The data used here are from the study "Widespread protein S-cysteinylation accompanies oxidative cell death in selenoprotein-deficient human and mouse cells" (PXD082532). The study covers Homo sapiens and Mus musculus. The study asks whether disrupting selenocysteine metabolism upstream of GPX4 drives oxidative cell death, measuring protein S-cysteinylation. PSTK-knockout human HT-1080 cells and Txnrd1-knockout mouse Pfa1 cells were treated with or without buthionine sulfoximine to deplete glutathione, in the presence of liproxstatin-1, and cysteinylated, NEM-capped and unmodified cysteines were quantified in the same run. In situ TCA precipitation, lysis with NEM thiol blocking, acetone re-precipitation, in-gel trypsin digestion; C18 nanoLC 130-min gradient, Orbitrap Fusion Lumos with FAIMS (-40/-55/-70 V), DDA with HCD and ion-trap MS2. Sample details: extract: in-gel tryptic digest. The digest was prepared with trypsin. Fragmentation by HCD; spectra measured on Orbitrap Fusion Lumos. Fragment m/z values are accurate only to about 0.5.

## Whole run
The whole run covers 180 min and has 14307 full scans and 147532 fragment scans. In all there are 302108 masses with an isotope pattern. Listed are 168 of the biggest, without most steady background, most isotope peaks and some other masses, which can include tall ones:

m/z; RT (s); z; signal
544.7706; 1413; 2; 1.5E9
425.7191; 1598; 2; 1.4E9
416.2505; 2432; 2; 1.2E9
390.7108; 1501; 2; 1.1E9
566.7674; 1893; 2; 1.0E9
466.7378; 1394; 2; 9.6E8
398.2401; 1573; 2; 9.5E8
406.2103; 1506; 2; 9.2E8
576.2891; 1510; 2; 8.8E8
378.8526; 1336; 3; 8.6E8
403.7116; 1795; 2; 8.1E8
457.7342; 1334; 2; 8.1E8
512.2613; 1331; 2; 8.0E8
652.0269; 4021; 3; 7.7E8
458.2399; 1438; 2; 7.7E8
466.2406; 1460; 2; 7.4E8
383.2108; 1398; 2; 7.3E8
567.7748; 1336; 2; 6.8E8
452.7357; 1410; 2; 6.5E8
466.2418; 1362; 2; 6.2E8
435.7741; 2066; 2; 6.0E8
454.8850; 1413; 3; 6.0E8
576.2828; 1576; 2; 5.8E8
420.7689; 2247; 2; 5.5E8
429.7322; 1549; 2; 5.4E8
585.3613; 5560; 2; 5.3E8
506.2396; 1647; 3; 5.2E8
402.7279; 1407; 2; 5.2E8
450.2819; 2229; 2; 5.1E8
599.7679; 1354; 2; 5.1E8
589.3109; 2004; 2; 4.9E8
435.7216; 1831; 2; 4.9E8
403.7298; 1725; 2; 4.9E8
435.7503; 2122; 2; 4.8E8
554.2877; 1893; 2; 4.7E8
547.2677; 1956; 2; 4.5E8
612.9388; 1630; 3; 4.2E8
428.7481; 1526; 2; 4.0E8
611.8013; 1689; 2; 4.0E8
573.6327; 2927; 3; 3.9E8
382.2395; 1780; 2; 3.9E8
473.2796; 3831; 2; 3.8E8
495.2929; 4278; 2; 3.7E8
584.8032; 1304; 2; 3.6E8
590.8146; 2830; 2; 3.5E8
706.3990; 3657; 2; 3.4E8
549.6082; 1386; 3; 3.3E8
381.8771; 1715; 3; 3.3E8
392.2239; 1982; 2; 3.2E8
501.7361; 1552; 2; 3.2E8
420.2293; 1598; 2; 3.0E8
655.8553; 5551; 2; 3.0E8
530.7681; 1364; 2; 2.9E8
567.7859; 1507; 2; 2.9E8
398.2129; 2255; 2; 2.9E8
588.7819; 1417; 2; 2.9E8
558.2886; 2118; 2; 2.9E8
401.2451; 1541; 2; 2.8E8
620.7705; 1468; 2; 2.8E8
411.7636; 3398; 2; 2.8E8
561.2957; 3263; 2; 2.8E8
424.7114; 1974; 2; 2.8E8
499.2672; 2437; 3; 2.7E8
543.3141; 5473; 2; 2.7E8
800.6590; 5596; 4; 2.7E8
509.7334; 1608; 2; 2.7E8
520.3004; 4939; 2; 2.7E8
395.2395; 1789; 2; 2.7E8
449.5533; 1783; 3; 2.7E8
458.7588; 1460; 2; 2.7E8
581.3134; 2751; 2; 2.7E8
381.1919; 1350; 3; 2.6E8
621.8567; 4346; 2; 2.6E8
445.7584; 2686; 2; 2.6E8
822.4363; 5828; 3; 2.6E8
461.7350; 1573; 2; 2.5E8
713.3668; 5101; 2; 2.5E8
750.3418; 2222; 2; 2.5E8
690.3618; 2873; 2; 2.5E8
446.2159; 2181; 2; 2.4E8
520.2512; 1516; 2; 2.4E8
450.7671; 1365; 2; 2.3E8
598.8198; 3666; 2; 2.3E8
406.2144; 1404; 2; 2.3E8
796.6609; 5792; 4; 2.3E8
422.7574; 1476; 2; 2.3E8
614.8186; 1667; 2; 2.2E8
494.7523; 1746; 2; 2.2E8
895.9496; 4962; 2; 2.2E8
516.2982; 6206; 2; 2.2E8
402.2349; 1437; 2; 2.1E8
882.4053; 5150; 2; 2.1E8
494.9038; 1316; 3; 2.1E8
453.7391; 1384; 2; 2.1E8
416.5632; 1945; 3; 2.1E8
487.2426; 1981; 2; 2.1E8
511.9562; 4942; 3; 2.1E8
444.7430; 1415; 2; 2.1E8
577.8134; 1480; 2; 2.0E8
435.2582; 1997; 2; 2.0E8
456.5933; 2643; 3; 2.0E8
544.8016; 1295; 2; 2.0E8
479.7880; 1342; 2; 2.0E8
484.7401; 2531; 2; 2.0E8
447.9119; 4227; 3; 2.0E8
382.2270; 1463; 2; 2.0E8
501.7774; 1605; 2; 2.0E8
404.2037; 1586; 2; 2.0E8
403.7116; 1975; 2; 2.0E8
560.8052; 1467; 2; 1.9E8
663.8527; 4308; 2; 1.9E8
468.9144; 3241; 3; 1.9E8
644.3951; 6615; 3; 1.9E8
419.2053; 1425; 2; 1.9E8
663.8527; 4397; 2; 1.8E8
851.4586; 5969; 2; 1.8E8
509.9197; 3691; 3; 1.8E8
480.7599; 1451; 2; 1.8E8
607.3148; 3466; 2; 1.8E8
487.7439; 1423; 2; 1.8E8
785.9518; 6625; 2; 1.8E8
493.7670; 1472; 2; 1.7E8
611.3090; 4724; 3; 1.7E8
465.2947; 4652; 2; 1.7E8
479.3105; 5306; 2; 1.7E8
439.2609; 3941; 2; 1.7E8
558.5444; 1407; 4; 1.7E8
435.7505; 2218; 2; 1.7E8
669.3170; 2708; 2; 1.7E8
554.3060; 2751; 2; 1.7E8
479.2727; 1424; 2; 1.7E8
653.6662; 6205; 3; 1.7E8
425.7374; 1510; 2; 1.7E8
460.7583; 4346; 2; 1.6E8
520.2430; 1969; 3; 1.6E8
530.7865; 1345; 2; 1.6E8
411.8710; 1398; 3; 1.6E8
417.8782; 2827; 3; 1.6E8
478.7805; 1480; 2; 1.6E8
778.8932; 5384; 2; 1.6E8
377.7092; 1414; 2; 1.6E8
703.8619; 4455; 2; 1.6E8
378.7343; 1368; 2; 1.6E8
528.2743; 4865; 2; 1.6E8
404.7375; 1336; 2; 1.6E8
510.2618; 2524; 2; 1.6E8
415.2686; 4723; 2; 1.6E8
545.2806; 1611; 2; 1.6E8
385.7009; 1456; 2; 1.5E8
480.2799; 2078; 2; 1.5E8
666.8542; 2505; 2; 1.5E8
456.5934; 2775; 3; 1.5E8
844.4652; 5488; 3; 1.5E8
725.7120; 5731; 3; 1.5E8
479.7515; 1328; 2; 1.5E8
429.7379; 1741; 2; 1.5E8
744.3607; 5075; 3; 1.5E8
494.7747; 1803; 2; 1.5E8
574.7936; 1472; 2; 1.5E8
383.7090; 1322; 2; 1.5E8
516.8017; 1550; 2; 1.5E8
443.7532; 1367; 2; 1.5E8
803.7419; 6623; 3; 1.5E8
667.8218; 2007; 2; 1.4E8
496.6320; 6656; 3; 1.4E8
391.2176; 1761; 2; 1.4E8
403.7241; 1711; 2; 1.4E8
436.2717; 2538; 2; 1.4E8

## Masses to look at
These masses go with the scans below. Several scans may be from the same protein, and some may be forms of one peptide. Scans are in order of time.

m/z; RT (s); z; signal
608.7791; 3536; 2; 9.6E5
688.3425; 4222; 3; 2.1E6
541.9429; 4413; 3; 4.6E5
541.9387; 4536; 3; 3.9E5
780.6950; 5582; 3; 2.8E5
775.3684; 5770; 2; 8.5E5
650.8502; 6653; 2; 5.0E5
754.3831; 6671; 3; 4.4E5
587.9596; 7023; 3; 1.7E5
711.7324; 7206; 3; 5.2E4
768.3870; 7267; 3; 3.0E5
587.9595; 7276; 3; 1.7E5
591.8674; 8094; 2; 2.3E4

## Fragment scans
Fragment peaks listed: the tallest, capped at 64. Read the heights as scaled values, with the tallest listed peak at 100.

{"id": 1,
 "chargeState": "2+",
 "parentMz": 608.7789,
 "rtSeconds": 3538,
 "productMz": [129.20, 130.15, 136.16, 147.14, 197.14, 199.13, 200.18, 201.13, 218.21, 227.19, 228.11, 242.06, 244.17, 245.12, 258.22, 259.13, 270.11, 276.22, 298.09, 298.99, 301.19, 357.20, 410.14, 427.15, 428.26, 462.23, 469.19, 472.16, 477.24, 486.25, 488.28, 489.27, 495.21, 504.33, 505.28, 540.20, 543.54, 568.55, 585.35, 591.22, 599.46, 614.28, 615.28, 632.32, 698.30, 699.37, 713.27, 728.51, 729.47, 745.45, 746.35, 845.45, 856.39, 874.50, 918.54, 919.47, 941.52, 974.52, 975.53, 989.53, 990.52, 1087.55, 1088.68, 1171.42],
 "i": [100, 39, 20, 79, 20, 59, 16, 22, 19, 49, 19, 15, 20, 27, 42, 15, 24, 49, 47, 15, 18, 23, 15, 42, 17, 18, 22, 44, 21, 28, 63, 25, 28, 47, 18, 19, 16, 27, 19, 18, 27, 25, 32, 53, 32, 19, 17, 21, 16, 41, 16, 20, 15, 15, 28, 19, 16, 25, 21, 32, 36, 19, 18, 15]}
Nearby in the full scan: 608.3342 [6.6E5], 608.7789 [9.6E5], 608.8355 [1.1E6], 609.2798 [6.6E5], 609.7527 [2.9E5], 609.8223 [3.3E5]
Plausible peptides:
- C(+125.05)NELQDIEK	very high, 99%
Fragment ions: y1-H2O (129.20); y1 (147.14); y5 (632.32); y2 (276.22); y4 (504.33); b3 (472.16); y2-H2O (258.22); y6 (745.45); a1 (201.13); b4 (585.35); y4+i (505.28); b5 (713.27); y6+i (746.35); b7 (941.52); y7 (874.50)

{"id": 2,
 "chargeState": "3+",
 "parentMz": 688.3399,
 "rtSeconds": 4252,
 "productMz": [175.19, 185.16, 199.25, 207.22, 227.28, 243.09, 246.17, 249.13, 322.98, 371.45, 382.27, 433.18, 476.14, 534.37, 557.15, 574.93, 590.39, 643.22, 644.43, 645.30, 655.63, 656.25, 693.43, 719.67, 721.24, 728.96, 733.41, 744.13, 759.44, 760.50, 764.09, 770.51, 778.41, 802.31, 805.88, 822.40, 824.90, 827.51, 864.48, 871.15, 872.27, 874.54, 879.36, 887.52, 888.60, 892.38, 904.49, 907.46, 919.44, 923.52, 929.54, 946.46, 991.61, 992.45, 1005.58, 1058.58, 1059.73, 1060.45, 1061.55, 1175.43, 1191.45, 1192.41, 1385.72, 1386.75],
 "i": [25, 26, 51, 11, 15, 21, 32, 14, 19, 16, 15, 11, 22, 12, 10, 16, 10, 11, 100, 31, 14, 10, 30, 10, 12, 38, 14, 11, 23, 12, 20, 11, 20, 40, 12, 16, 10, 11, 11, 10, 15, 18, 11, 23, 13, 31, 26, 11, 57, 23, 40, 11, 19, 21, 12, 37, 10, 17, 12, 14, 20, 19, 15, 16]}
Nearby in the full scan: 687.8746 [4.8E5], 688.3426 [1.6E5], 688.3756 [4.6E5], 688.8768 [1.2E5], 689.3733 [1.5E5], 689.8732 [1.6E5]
Plausible peptides:
- (+42.01)-DLAHTPSQLEGLDPATEAR	very low, 25%
- something else	moderate, 75%
Fragment ions: y6 (644.43); y9 (929.54); y10 (1058.58); y2 (246.17); y6+i (645.30); b8 (892.38); y1 (175.19); y7 (759.44); y4 (476.14); a2 (243.09); y13 (1386.75); y16(3+) (574.93); y14-H2O(2+) (733.41); y7+i (760.50); b9 (1005.58); a8 (864.48); y10+i (1059.73)

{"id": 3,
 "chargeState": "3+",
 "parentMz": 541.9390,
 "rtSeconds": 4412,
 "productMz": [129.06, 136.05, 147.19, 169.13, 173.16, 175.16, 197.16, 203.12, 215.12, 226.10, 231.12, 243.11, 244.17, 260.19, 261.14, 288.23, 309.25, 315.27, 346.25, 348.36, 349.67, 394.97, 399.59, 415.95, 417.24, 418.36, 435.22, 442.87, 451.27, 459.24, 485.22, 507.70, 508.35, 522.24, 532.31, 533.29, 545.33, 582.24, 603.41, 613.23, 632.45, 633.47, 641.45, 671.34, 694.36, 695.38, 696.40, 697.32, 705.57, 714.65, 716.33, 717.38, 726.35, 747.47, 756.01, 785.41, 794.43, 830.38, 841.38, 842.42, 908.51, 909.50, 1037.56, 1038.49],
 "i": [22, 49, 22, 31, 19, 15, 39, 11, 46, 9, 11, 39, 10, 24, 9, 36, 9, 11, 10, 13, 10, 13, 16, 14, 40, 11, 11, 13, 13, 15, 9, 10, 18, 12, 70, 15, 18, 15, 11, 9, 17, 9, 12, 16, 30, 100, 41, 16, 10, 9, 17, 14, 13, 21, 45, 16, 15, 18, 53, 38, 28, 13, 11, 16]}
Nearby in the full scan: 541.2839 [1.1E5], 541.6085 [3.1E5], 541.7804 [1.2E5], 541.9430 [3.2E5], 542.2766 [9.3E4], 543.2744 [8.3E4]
Plausible peptides:
- (+26.02)-LGFDKENVYDELR	moderate, 80%
- something else	very low, 20%
Fragment ions: y5 (695.38); y4 (532.31); imm. Y (136.05); y5+i (696.40); y3 (417.24); b2 (197.16); y2 (288.23); a2 (169.13); y7 (908.51); b7 (830.38); b6 or b12-H2O(2+) (716.33); b4 (459.24); y6 (794.43); y1 (175.16); y4+i (533.29); b7(2+) (415.95); y5(2+) (348.36); y7+i (909.50); y3+i (418.36); y8 (1037.56); b6-H2O(2+) (349.67); y11(2+) (714.65)

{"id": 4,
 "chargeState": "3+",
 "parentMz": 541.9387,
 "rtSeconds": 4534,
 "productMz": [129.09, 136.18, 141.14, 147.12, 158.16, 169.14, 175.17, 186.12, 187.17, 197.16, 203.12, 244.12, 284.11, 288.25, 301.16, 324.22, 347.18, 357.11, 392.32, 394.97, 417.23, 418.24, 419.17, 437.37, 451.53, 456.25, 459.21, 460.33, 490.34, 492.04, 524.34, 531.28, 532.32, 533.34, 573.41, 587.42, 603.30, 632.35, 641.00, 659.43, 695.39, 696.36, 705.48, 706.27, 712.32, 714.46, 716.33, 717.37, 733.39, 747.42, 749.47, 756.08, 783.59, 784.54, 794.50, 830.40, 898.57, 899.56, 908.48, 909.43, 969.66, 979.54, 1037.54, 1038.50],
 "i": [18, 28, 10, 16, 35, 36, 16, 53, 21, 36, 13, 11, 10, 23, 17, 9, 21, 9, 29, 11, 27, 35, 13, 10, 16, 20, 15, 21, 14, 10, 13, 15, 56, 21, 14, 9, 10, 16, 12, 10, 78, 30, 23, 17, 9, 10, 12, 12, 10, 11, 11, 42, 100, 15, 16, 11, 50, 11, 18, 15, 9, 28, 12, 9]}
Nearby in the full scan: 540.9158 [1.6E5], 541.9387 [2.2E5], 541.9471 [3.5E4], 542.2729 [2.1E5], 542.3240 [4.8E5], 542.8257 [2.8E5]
Plausible peptides:
- (+26.02)-LGFDKENVYDELR	high, 85%
- something else	very low, 15%
Fragment ions: y5 (695.39); y4 (532.32); a2 (169.14); b2 (197.16); y1-NH3 (158.16); y5+i (696.36); imm. Y (136.18); y3 (417.23); y2 (288.25); y4+i (533.34); b8-H2O(2+) (456.25); y7 (908.48); y1 (175.17); y6 (794.50); b4 (459.21); y8 (1037.54); y10(2+) (641.00); b6 or b12-H2O(2+) (716.33); b7 (830.40); y11(2+) (714.46); y8+i (1038.50); b5 (587.42)

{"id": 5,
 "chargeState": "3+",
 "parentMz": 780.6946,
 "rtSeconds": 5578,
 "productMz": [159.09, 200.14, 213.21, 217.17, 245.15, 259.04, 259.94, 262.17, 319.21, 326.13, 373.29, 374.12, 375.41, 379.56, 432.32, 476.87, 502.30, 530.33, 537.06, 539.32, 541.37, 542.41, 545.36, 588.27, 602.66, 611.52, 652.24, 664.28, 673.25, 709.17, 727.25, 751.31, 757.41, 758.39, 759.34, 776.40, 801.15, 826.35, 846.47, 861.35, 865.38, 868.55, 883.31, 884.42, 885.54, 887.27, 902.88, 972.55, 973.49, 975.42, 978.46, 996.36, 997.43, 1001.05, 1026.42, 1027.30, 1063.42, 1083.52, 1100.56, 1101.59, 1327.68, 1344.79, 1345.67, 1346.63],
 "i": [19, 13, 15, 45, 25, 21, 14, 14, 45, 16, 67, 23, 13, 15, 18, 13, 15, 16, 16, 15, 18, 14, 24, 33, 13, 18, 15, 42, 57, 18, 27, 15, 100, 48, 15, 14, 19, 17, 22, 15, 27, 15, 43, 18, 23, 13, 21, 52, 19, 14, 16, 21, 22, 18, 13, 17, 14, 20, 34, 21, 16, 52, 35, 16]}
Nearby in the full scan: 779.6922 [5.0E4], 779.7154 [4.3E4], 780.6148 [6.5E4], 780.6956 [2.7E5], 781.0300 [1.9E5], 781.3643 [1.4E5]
Plausible peptides:
- EM(+15.99)YDDGVGLPFQSQPDLIGDK	very high, 99%
Fragment ions: y7 (757.41); y12(2+) (673.25); y12 (1344.79); y9 (972.55); y7+i (758.39); y3 (319.21); b8 (883.31); y12+i (1345.67); y10 (1100.56); b8-H2O (865.38); b6 (727.25); y2-NH3 (245.15); y5 (545.36); y8 (885.54); b2-H2O (259.04); b9 (996.36); y10+i (1101.59); y10-NH3 (1083.52); y9+i (973.49); y4 (432.32); b8+i (884.42); b6-H2O (709.17); b7 (826.35); y12-NH3 (1327.68); b9-H2O (978.46); b5-H2O (652.24); y2 (262.17)

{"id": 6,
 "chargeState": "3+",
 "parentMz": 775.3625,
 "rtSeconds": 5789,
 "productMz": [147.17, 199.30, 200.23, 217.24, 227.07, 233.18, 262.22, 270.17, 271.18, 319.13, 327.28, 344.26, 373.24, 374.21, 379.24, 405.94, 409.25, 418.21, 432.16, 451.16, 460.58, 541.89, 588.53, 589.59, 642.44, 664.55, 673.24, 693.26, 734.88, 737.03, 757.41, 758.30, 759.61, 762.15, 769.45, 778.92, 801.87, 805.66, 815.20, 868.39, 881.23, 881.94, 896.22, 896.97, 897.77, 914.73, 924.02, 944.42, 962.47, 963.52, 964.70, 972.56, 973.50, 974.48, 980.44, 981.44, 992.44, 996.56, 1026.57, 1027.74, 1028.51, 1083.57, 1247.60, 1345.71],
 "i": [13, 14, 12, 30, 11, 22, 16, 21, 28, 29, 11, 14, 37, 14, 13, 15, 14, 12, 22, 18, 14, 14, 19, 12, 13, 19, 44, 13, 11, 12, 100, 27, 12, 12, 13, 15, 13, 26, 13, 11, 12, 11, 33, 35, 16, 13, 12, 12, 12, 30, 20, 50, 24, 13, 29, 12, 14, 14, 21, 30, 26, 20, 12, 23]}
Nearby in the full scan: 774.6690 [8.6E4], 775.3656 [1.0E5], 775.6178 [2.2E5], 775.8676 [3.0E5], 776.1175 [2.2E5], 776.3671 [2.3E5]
Compared with scan 5, this peptide measures about 16.00 Da lighter. The peaks in common include that scan's y2, y3, y4, y7, y9 and y12(2+). Moved by the same mass: scan 5's b9 to 980.44.
Plausible peptides:
- EMYDDGVGLPFQSQPDLIGDK	high, 90%
Fragment ions: y7 (757.41); y9 (972.56); y12(2+) (673.24); y3 (319.13); b9 (980.44); y7+i (758.30); y9+i (973.50); a2 (233.18); y4 (432.16); y10-NH3 (1083.57); y2 (262.22); y10-H2O(2+) (541.89); y1 (147.17); p-H2O(3+) (769.45); y7(2+) (379.24); b6-H2O (693.26); b9-H2O (962.47); y11 (1247.60); b9+i (981.44)

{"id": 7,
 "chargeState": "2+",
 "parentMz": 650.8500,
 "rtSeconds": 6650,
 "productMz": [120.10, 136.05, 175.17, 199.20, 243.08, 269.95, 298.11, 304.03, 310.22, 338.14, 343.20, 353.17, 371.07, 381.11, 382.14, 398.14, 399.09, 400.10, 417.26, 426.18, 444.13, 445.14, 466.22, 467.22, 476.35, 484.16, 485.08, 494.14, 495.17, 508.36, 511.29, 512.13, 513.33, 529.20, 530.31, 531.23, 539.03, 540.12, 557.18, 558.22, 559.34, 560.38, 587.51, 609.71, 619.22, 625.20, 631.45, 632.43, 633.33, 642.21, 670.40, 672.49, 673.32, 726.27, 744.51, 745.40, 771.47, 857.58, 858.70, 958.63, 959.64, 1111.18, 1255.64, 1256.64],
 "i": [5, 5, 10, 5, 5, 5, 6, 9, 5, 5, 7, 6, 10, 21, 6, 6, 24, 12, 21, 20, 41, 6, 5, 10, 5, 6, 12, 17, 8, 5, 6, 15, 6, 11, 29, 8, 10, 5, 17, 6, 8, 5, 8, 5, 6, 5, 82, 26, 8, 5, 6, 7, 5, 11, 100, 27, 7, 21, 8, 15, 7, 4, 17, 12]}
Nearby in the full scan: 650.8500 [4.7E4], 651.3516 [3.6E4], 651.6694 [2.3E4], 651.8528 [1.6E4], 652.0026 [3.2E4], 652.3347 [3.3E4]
Plausible peptides:
- C(+125.05)NTLITLIER	very high, 99%
Fragment ions: y6 (744.51); y5 (631.45); b3 (444.13); y4 (530.31); y6+i (745.40); y5+i (632.43); y7 (857.58); y3 (417.26); b3-H2O (426.18); b4 (557.18); y8 (958.63); a4 (529.20); y1 (175.17); y7+i (858.70); y4+i (531.23); b2 (343.20); b6 (771.47); y8+i (959.64); b5 (670.40); b4+i (558.22); b3+i (445.14)

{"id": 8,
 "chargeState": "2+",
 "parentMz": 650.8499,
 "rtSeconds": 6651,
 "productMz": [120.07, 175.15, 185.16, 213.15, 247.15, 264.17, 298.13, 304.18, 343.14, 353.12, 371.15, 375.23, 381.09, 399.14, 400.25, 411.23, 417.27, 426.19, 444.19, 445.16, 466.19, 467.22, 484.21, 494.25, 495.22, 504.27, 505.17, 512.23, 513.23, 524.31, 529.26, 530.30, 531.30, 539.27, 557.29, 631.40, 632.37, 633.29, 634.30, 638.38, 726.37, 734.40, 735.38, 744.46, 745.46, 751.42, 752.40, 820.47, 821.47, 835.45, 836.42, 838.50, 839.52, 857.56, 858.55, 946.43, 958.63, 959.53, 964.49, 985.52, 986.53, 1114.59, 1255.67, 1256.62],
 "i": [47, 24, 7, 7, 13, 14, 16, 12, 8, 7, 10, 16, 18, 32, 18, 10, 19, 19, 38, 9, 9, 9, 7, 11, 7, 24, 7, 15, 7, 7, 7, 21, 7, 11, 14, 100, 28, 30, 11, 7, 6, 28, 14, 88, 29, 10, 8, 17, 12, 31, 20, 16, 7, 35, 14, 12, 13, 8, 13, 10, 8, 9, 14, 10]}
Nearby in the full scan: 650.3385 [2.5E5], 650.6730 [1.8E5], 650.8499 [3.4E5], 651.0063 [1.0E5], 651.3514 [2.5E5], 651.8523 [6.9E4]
The same precursor as scan 7 and at about the same time. Shared peaks include scan 7's b4, y1, y3, y4, y5, y6, y7 and y8.
Plausible peptides:
- C(+125.05)NTLITLIER	very high, 99%
Fragment ions: y5 (631.40); y6 (744.46); b3 (444.19); y7 (857.56); y6+i (745.46); y5+i (632.37); y1 (175.15); y4 (530.30); y3 (417.27); b3-H2O (426.19); b4 (557.29); y7+i (858.55); y8 (958.63); y2 (304.18); b4-H2O (539.27); b3+i (445.16); b2 (343.14); y8+i (959.53); y4+i (531.30); a4 (529.26); y6-H2O (726.37)

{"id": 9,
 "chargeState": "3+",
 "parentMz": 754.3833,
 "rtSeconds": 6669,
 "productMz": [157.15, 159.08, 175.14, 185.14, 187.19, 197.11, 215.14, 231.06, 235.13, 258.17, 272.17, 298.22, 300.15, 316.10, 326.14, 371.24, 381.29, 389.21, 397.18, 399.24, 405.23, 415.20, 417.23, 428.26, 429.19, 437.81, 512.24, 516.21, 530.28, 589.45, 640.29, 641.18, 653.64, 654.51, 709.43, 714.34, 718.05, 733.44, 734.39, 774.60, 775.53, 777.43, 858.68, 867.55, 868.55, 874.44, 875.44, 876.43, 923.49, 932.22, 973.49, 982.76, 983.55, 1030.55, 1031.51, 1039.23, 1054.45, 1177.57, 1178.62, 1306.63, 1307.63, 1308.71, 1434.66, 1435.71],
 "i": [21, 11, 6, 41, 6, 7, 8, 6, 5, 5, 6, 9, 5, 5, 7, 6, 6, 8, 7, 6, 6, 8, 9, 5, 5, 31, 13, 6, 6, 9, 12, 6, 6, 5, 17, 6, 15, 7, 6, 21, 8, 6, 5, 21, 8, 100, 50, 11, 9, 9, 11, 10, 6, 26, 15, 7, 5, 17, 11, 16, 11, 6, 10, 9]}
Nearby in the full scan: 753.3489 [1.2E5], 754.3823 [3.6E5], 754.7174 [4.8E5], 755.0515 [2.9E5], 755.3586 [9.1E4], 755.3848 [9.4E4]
Plausible peptides:
- LALTEWLQEFGVPHQYSSR	very high, 99%
Fragment ions: y7 (874.44); b2 (185.14); y7(2+) (437.81); y9 (1030.55); a2 or y1-H2O (157.15); y13(2+) (774.60); y14(2+) (867.55); y10 (1177.57); y11 (1306.63); y9+i (1031.51); y12(2+) (718.05); y4 (512.24); y5 (640.29); y8 (973.49); y10+i (1178.62); y11+i (1307.63); imm. W (159.08); y12 (1434.66); y16(2+) (982.76); y12+i (1435.71); b3 (298.22); y10(2+) (589.45); y15(2+) (932.22); y6(2+) (389.21); y17(2+) (1039.23); b4 (399.24); b6 (714.34); a4 (371.24); y5+i (641.18); y1 (175.14); b4-H2O (381.29); y6 (777.43)

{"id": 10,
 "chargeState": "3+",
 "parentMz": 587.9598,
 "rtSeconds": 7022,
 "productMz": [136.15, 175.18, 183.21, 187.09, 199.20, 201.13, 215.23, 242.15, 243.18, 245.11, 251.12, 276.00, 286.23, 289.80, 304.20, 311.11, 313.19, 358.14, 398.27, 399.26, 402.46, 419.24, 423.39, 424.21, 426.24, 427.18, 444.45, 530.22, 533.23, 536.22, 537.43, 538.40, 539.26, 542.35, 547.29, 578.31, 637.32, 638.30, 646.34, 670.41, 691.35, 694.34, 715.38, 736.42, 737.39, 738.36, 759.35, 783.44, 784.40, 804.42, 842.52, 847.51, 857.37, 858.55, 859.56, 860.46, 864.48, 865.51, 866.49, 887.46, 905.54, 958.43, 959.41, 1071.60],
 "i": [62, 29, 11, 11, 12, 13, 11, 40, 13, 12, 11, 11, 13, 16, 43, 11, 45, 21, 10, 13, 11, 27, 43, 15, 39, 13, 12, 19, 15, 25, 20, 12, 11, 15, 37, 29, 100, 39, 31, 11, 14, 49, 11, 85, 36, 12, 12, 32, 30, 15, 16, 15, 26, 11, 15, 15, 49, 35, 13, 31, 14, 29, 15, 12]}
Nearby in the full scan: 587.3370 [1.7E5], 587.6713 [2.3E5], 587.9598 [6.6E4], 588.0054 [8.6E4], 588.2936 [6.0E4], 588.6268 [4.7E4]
Plausible peptides:
- C(+125.05)VLHLLTYFQDER	very high, 99%
Fragment ions: imm. Y (136.15); y5 (694.34); y2 (304.20); y4 (547.29); b4 (578.31); y7 (958.43); y1 (175.18); y3 (419.24); y6 (857.37); y8(2+) (536.22); y4-NH3 (530.22); b4(2+) (289.80); b6 (804.42); y7+i (959.41); b5 (691.35); b7 (905.54); a1 (201.13); b7-H2O(2+) (444.45); y8 (1071.60); y6+i (858.55)

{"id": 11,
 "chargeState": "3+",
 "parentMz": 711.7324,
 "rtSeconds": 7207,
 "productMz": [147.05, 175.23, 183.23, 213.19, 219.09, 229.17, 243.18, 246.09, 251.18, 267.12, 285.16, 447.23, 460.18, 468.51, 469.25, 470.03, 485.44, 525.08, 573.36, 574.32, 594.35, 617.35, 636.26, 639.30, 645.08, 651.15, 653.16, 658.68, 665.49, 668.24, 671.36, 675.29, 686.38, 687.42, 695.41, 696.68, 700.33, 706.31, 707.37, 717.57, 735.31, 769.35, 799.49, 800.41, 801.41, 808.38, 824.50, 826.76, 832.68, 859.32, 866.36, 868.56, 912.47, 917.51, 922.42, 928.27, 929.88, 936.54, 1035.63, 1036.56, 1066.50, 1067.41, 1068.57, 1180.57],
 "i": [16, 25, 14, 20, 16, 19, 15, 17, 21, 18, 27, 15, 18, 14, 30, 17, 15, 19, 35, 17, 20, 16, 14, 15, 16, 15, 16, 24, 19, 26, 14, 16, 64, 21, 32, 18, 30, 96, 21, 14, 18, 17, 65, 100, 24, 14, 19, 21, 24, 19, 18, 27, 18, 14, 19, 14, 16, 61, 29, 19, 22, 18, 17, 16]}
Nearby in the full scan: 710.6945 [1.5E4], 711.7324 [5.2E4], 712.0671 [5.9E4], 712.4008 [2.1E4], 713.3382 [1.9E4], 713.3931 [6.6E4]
Plausible peptides:
- (+42.01)-QNLHFTEATLHLLLTLAR	moderate, 70%
- something else	very low, 30%
Fragment ions: y14(2+) (800.41); y7 (799.49); y6 (686.38); y8 (936.54); y5 (573.36); b2 (285.16); y15(2+) (868.56); y1 (175.23); b9-H2O (1066.50); y6+i (687.42); b9-H2O+i (1067.41); b7 (912.47); b2-H2O (267.12); y4 (460.18); y2 (246.09); y5+i (574.32); y16(3+) (617.35)

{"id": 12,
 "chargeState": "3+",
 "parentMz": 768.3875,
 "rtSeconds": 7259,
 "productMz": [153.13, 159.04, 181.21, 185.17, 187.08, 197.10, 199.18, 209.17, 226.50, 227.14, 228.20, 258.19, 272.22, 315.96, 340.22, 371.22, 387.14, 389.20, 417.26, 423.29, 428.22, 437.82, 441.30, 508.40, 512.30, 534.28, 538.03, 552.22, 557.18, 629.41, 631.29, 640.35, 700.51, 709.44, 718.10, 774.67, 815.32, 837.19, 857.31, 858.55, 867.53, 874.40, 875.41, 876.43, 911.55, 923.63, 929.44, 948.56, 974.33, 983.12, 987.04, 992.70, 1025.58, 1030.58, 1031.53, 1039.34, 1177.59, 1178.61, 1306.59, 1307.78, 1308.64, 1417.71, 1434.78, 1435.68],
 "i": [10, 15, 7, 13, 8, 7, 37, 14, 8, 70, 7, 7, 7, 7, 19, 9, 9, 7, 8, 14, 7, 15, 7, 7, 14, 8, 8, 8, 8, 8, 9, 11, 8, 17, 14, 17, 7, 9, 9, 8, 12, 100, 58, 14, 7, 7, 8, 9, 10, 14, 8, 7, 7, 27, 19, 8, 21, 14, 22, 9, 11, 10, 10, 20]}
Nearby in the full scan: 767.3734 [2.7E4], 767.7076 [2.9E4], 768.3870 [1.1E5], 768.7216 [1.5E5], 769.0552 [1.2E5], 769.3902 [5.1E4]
Against scan 9, the neutral mass is about 42.01 Da heavier. The peaks in common include scan 9's y9, y10, y11, y12, y12(2+), y13(2+), y14(2+) and y17(2+). Shifted by that mass: that scan's b2 to 227.14, b3 to 340.22, b4 to 441.30.
Plausible peptides:
- (+42.01)-LALTEWLQEFGVPHQYSSR	high, 85%
- something else	very low, 15%
Fragment ions: y7 (874.40); b2 (227.14); y7+i (875.41); a2 (199.18); y9 (1030.58); y11 (1306.59); y10 (1177.59); y9+i (1031.53); b3 (340.22); y13(2+) (774.67); y7(2+) (437.82); imm. W (159.04); y10+i (1178.61); b2-H2O (209.17); b4-H2O (423.29); y12(2+) (718.10); y4 (512.30); y14(2+) (867.53); y5 (640.35); y12 (1434.78); y11+i (1307.78); y7-NH3 (857.31); y17(2+) (1039.34); b5-H2O (552.22); b4 (441.30); y6(2+) (389.20)

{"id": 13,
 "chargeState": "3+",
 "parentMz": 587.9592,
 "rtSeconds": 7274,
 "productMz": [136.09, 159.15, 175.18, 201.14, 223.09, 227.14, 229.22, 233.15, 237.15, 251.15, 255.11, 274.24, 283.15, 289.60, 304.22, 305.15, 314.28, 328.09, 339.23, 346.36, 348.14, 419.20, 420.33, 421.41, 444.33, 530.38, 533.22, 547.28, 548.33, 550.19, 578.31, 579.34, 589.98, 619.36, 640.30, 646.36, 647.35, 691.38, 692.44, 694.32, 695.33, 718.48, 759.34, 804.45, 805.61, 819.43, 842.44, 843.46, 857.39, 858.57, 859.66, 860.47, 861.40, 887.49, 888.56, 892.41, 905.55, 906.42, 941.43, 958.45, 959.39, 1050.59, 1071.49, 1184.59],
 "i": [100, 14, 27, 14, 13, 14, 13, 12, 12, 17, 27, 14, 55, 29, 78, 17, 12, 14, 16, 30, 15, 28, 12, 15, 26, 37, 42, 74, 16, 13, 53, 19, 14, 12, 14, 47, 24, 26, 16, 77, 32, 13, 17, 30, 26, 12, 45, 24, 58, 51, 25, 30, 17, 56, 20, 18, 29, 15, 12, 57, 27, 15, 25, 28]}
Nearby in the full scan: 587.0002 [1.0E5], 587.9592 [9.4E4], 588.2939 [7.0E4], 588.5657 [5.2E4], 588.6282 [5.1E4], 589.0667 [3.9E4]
The same precursor as scan 10, but 4 min later. Recurring here: scan 10's y1, y2, y3, y4, y5, y6, y7 and y8.
Plausible peptides:
- C(+125.05)VLHLLTYFQDER	very high, 99%
Fragment ions: imm. Y (136.09); y2 (304.22); y5 (694.32); y4 (547.28); y6 (857.39); y7 (958.45); b7-H2O (887.49); b4 (578.31); y5+i (695.33); b6 (804.45); b5(2+) (346.36); b7 (905.55); b4(2+) (289.60); y3 (419.20); y9 (1184.59); y7+i (959.39); y1 (175.18); b5 (691.38); b7-H2O(2+) (444.33); y8 (1071.49); b7-H2O+i (888.56); b4+i (579.34); y4+i (548.33); b8-H2O (1050.59); b7+i (906.42); b2 (328.09); y4(2+) (274.24); y7-NH3 (941.43)

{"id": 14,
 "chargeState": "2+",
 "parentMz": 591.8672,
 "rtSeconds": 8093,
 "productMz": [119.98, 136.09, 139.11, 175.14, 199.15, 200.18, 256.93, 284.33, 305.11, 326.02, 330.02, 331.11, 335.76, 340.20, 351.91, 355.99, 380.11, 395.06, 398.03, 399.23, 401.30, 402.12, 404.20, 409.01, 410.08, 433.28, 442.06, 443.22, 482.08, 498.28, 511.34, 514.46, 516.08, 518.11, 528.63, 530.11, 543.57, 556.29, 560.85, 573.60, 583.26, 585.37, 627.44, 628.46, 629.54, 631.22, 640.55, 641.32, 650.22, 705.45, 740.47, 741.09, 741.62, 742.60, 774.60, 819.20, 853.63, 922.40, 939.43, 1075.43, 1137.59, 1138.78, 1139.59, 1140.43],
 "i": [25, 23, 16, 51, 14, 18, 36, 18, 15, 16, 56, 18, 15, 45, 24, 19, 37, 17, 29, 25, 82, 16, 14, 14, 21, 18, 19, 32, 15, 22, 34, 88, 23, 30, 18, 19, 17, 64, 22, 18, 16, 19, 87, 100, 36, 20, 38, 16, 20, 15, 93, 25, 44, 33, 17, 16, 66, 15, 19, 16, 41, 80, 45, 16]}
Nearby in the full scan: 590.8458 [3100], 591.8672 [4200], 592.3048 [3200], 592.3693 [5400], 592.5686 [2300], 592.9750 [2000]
Plausible peptides:
- C(+125.05)TLLLILLR	very high, 99%
Fragment ions: y6 (740.47); y4 (514.46); y5 (627.44); y3 (401.30); y7 (853.63); b4 (556.29); b2 (330.02); y1 (175.14); b3 (443.22); y3+i (402.12)

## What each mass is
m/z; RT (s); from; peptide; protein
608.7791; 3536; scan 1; C(+125.05)NELQDIEK; SMARCA5 (or a close relative)
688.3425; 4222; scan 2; (+42.01)-DLAHTPSQLEGLDPATEAR (only a guess); CCNK, if the peptide is right
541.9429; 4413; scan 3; (+26.02)-LGFDKENVYDELR (uncertain); SMARCA5, if the peptide is right
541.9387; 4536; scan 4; (+26.02)-LGFDKENVYDELR; SMARCA5
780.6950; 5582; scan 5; EM(+15.99)YDDGVGLPFQSQPDLIGDK; OGA
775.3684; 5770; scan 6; EMYDDGVGLPFQSQPDLIGDK; OGA
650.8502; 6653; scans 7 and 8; C(+125.05)NTLITLIER; SMARCA5
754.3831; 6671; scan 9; LALTEWLQEFGVPHQYSSR; OGA
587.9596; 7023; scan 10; C(+125.05)VLHLLTYFQDER; NUP188
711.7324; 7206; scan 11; (+42.01)-QNLHFTEATLHLLLTLAR (uncertain); NUP188, if the peptide is right
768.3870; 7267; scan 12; (+42.01)-LALTEWLQEFGVPHQYSSR; OGA
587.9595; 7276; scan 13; C(+125.05)VLHLLTYFQDER; NUP188
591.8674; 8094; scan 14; C(+125.05)TLLLILLR; NUP188

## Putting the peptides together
- Scans 1, 4, 7 and 8: 3 peptides of SWI/SNF-related matrix-associated actin-dependent regulator of chromatin subfamily A member 5 (SMARCA5, O60264, Homo sapiens). These scans cover residues 891-899, 962-974 and 1001-1010 of its 1052 residues. 1 of the peptides could also come from a close relative. Scan 3 may belong here too.
- Scans 5, 6, 9 and 12: 2 peptides of Protein O-GlcNAcase (OGA, O60502, Homo sapiens). These scans cover residues 382-400 and 734-754 of its 916 residues.
- Scans 10, 13 and 14: 2 peptides of Nucleoporin NUP188 (NUP188, Q5SRE5, Homo sapiens). These scans cover residues 139-151 and 1160-1168 of its 1749 residues. Scan 11 may belong here too.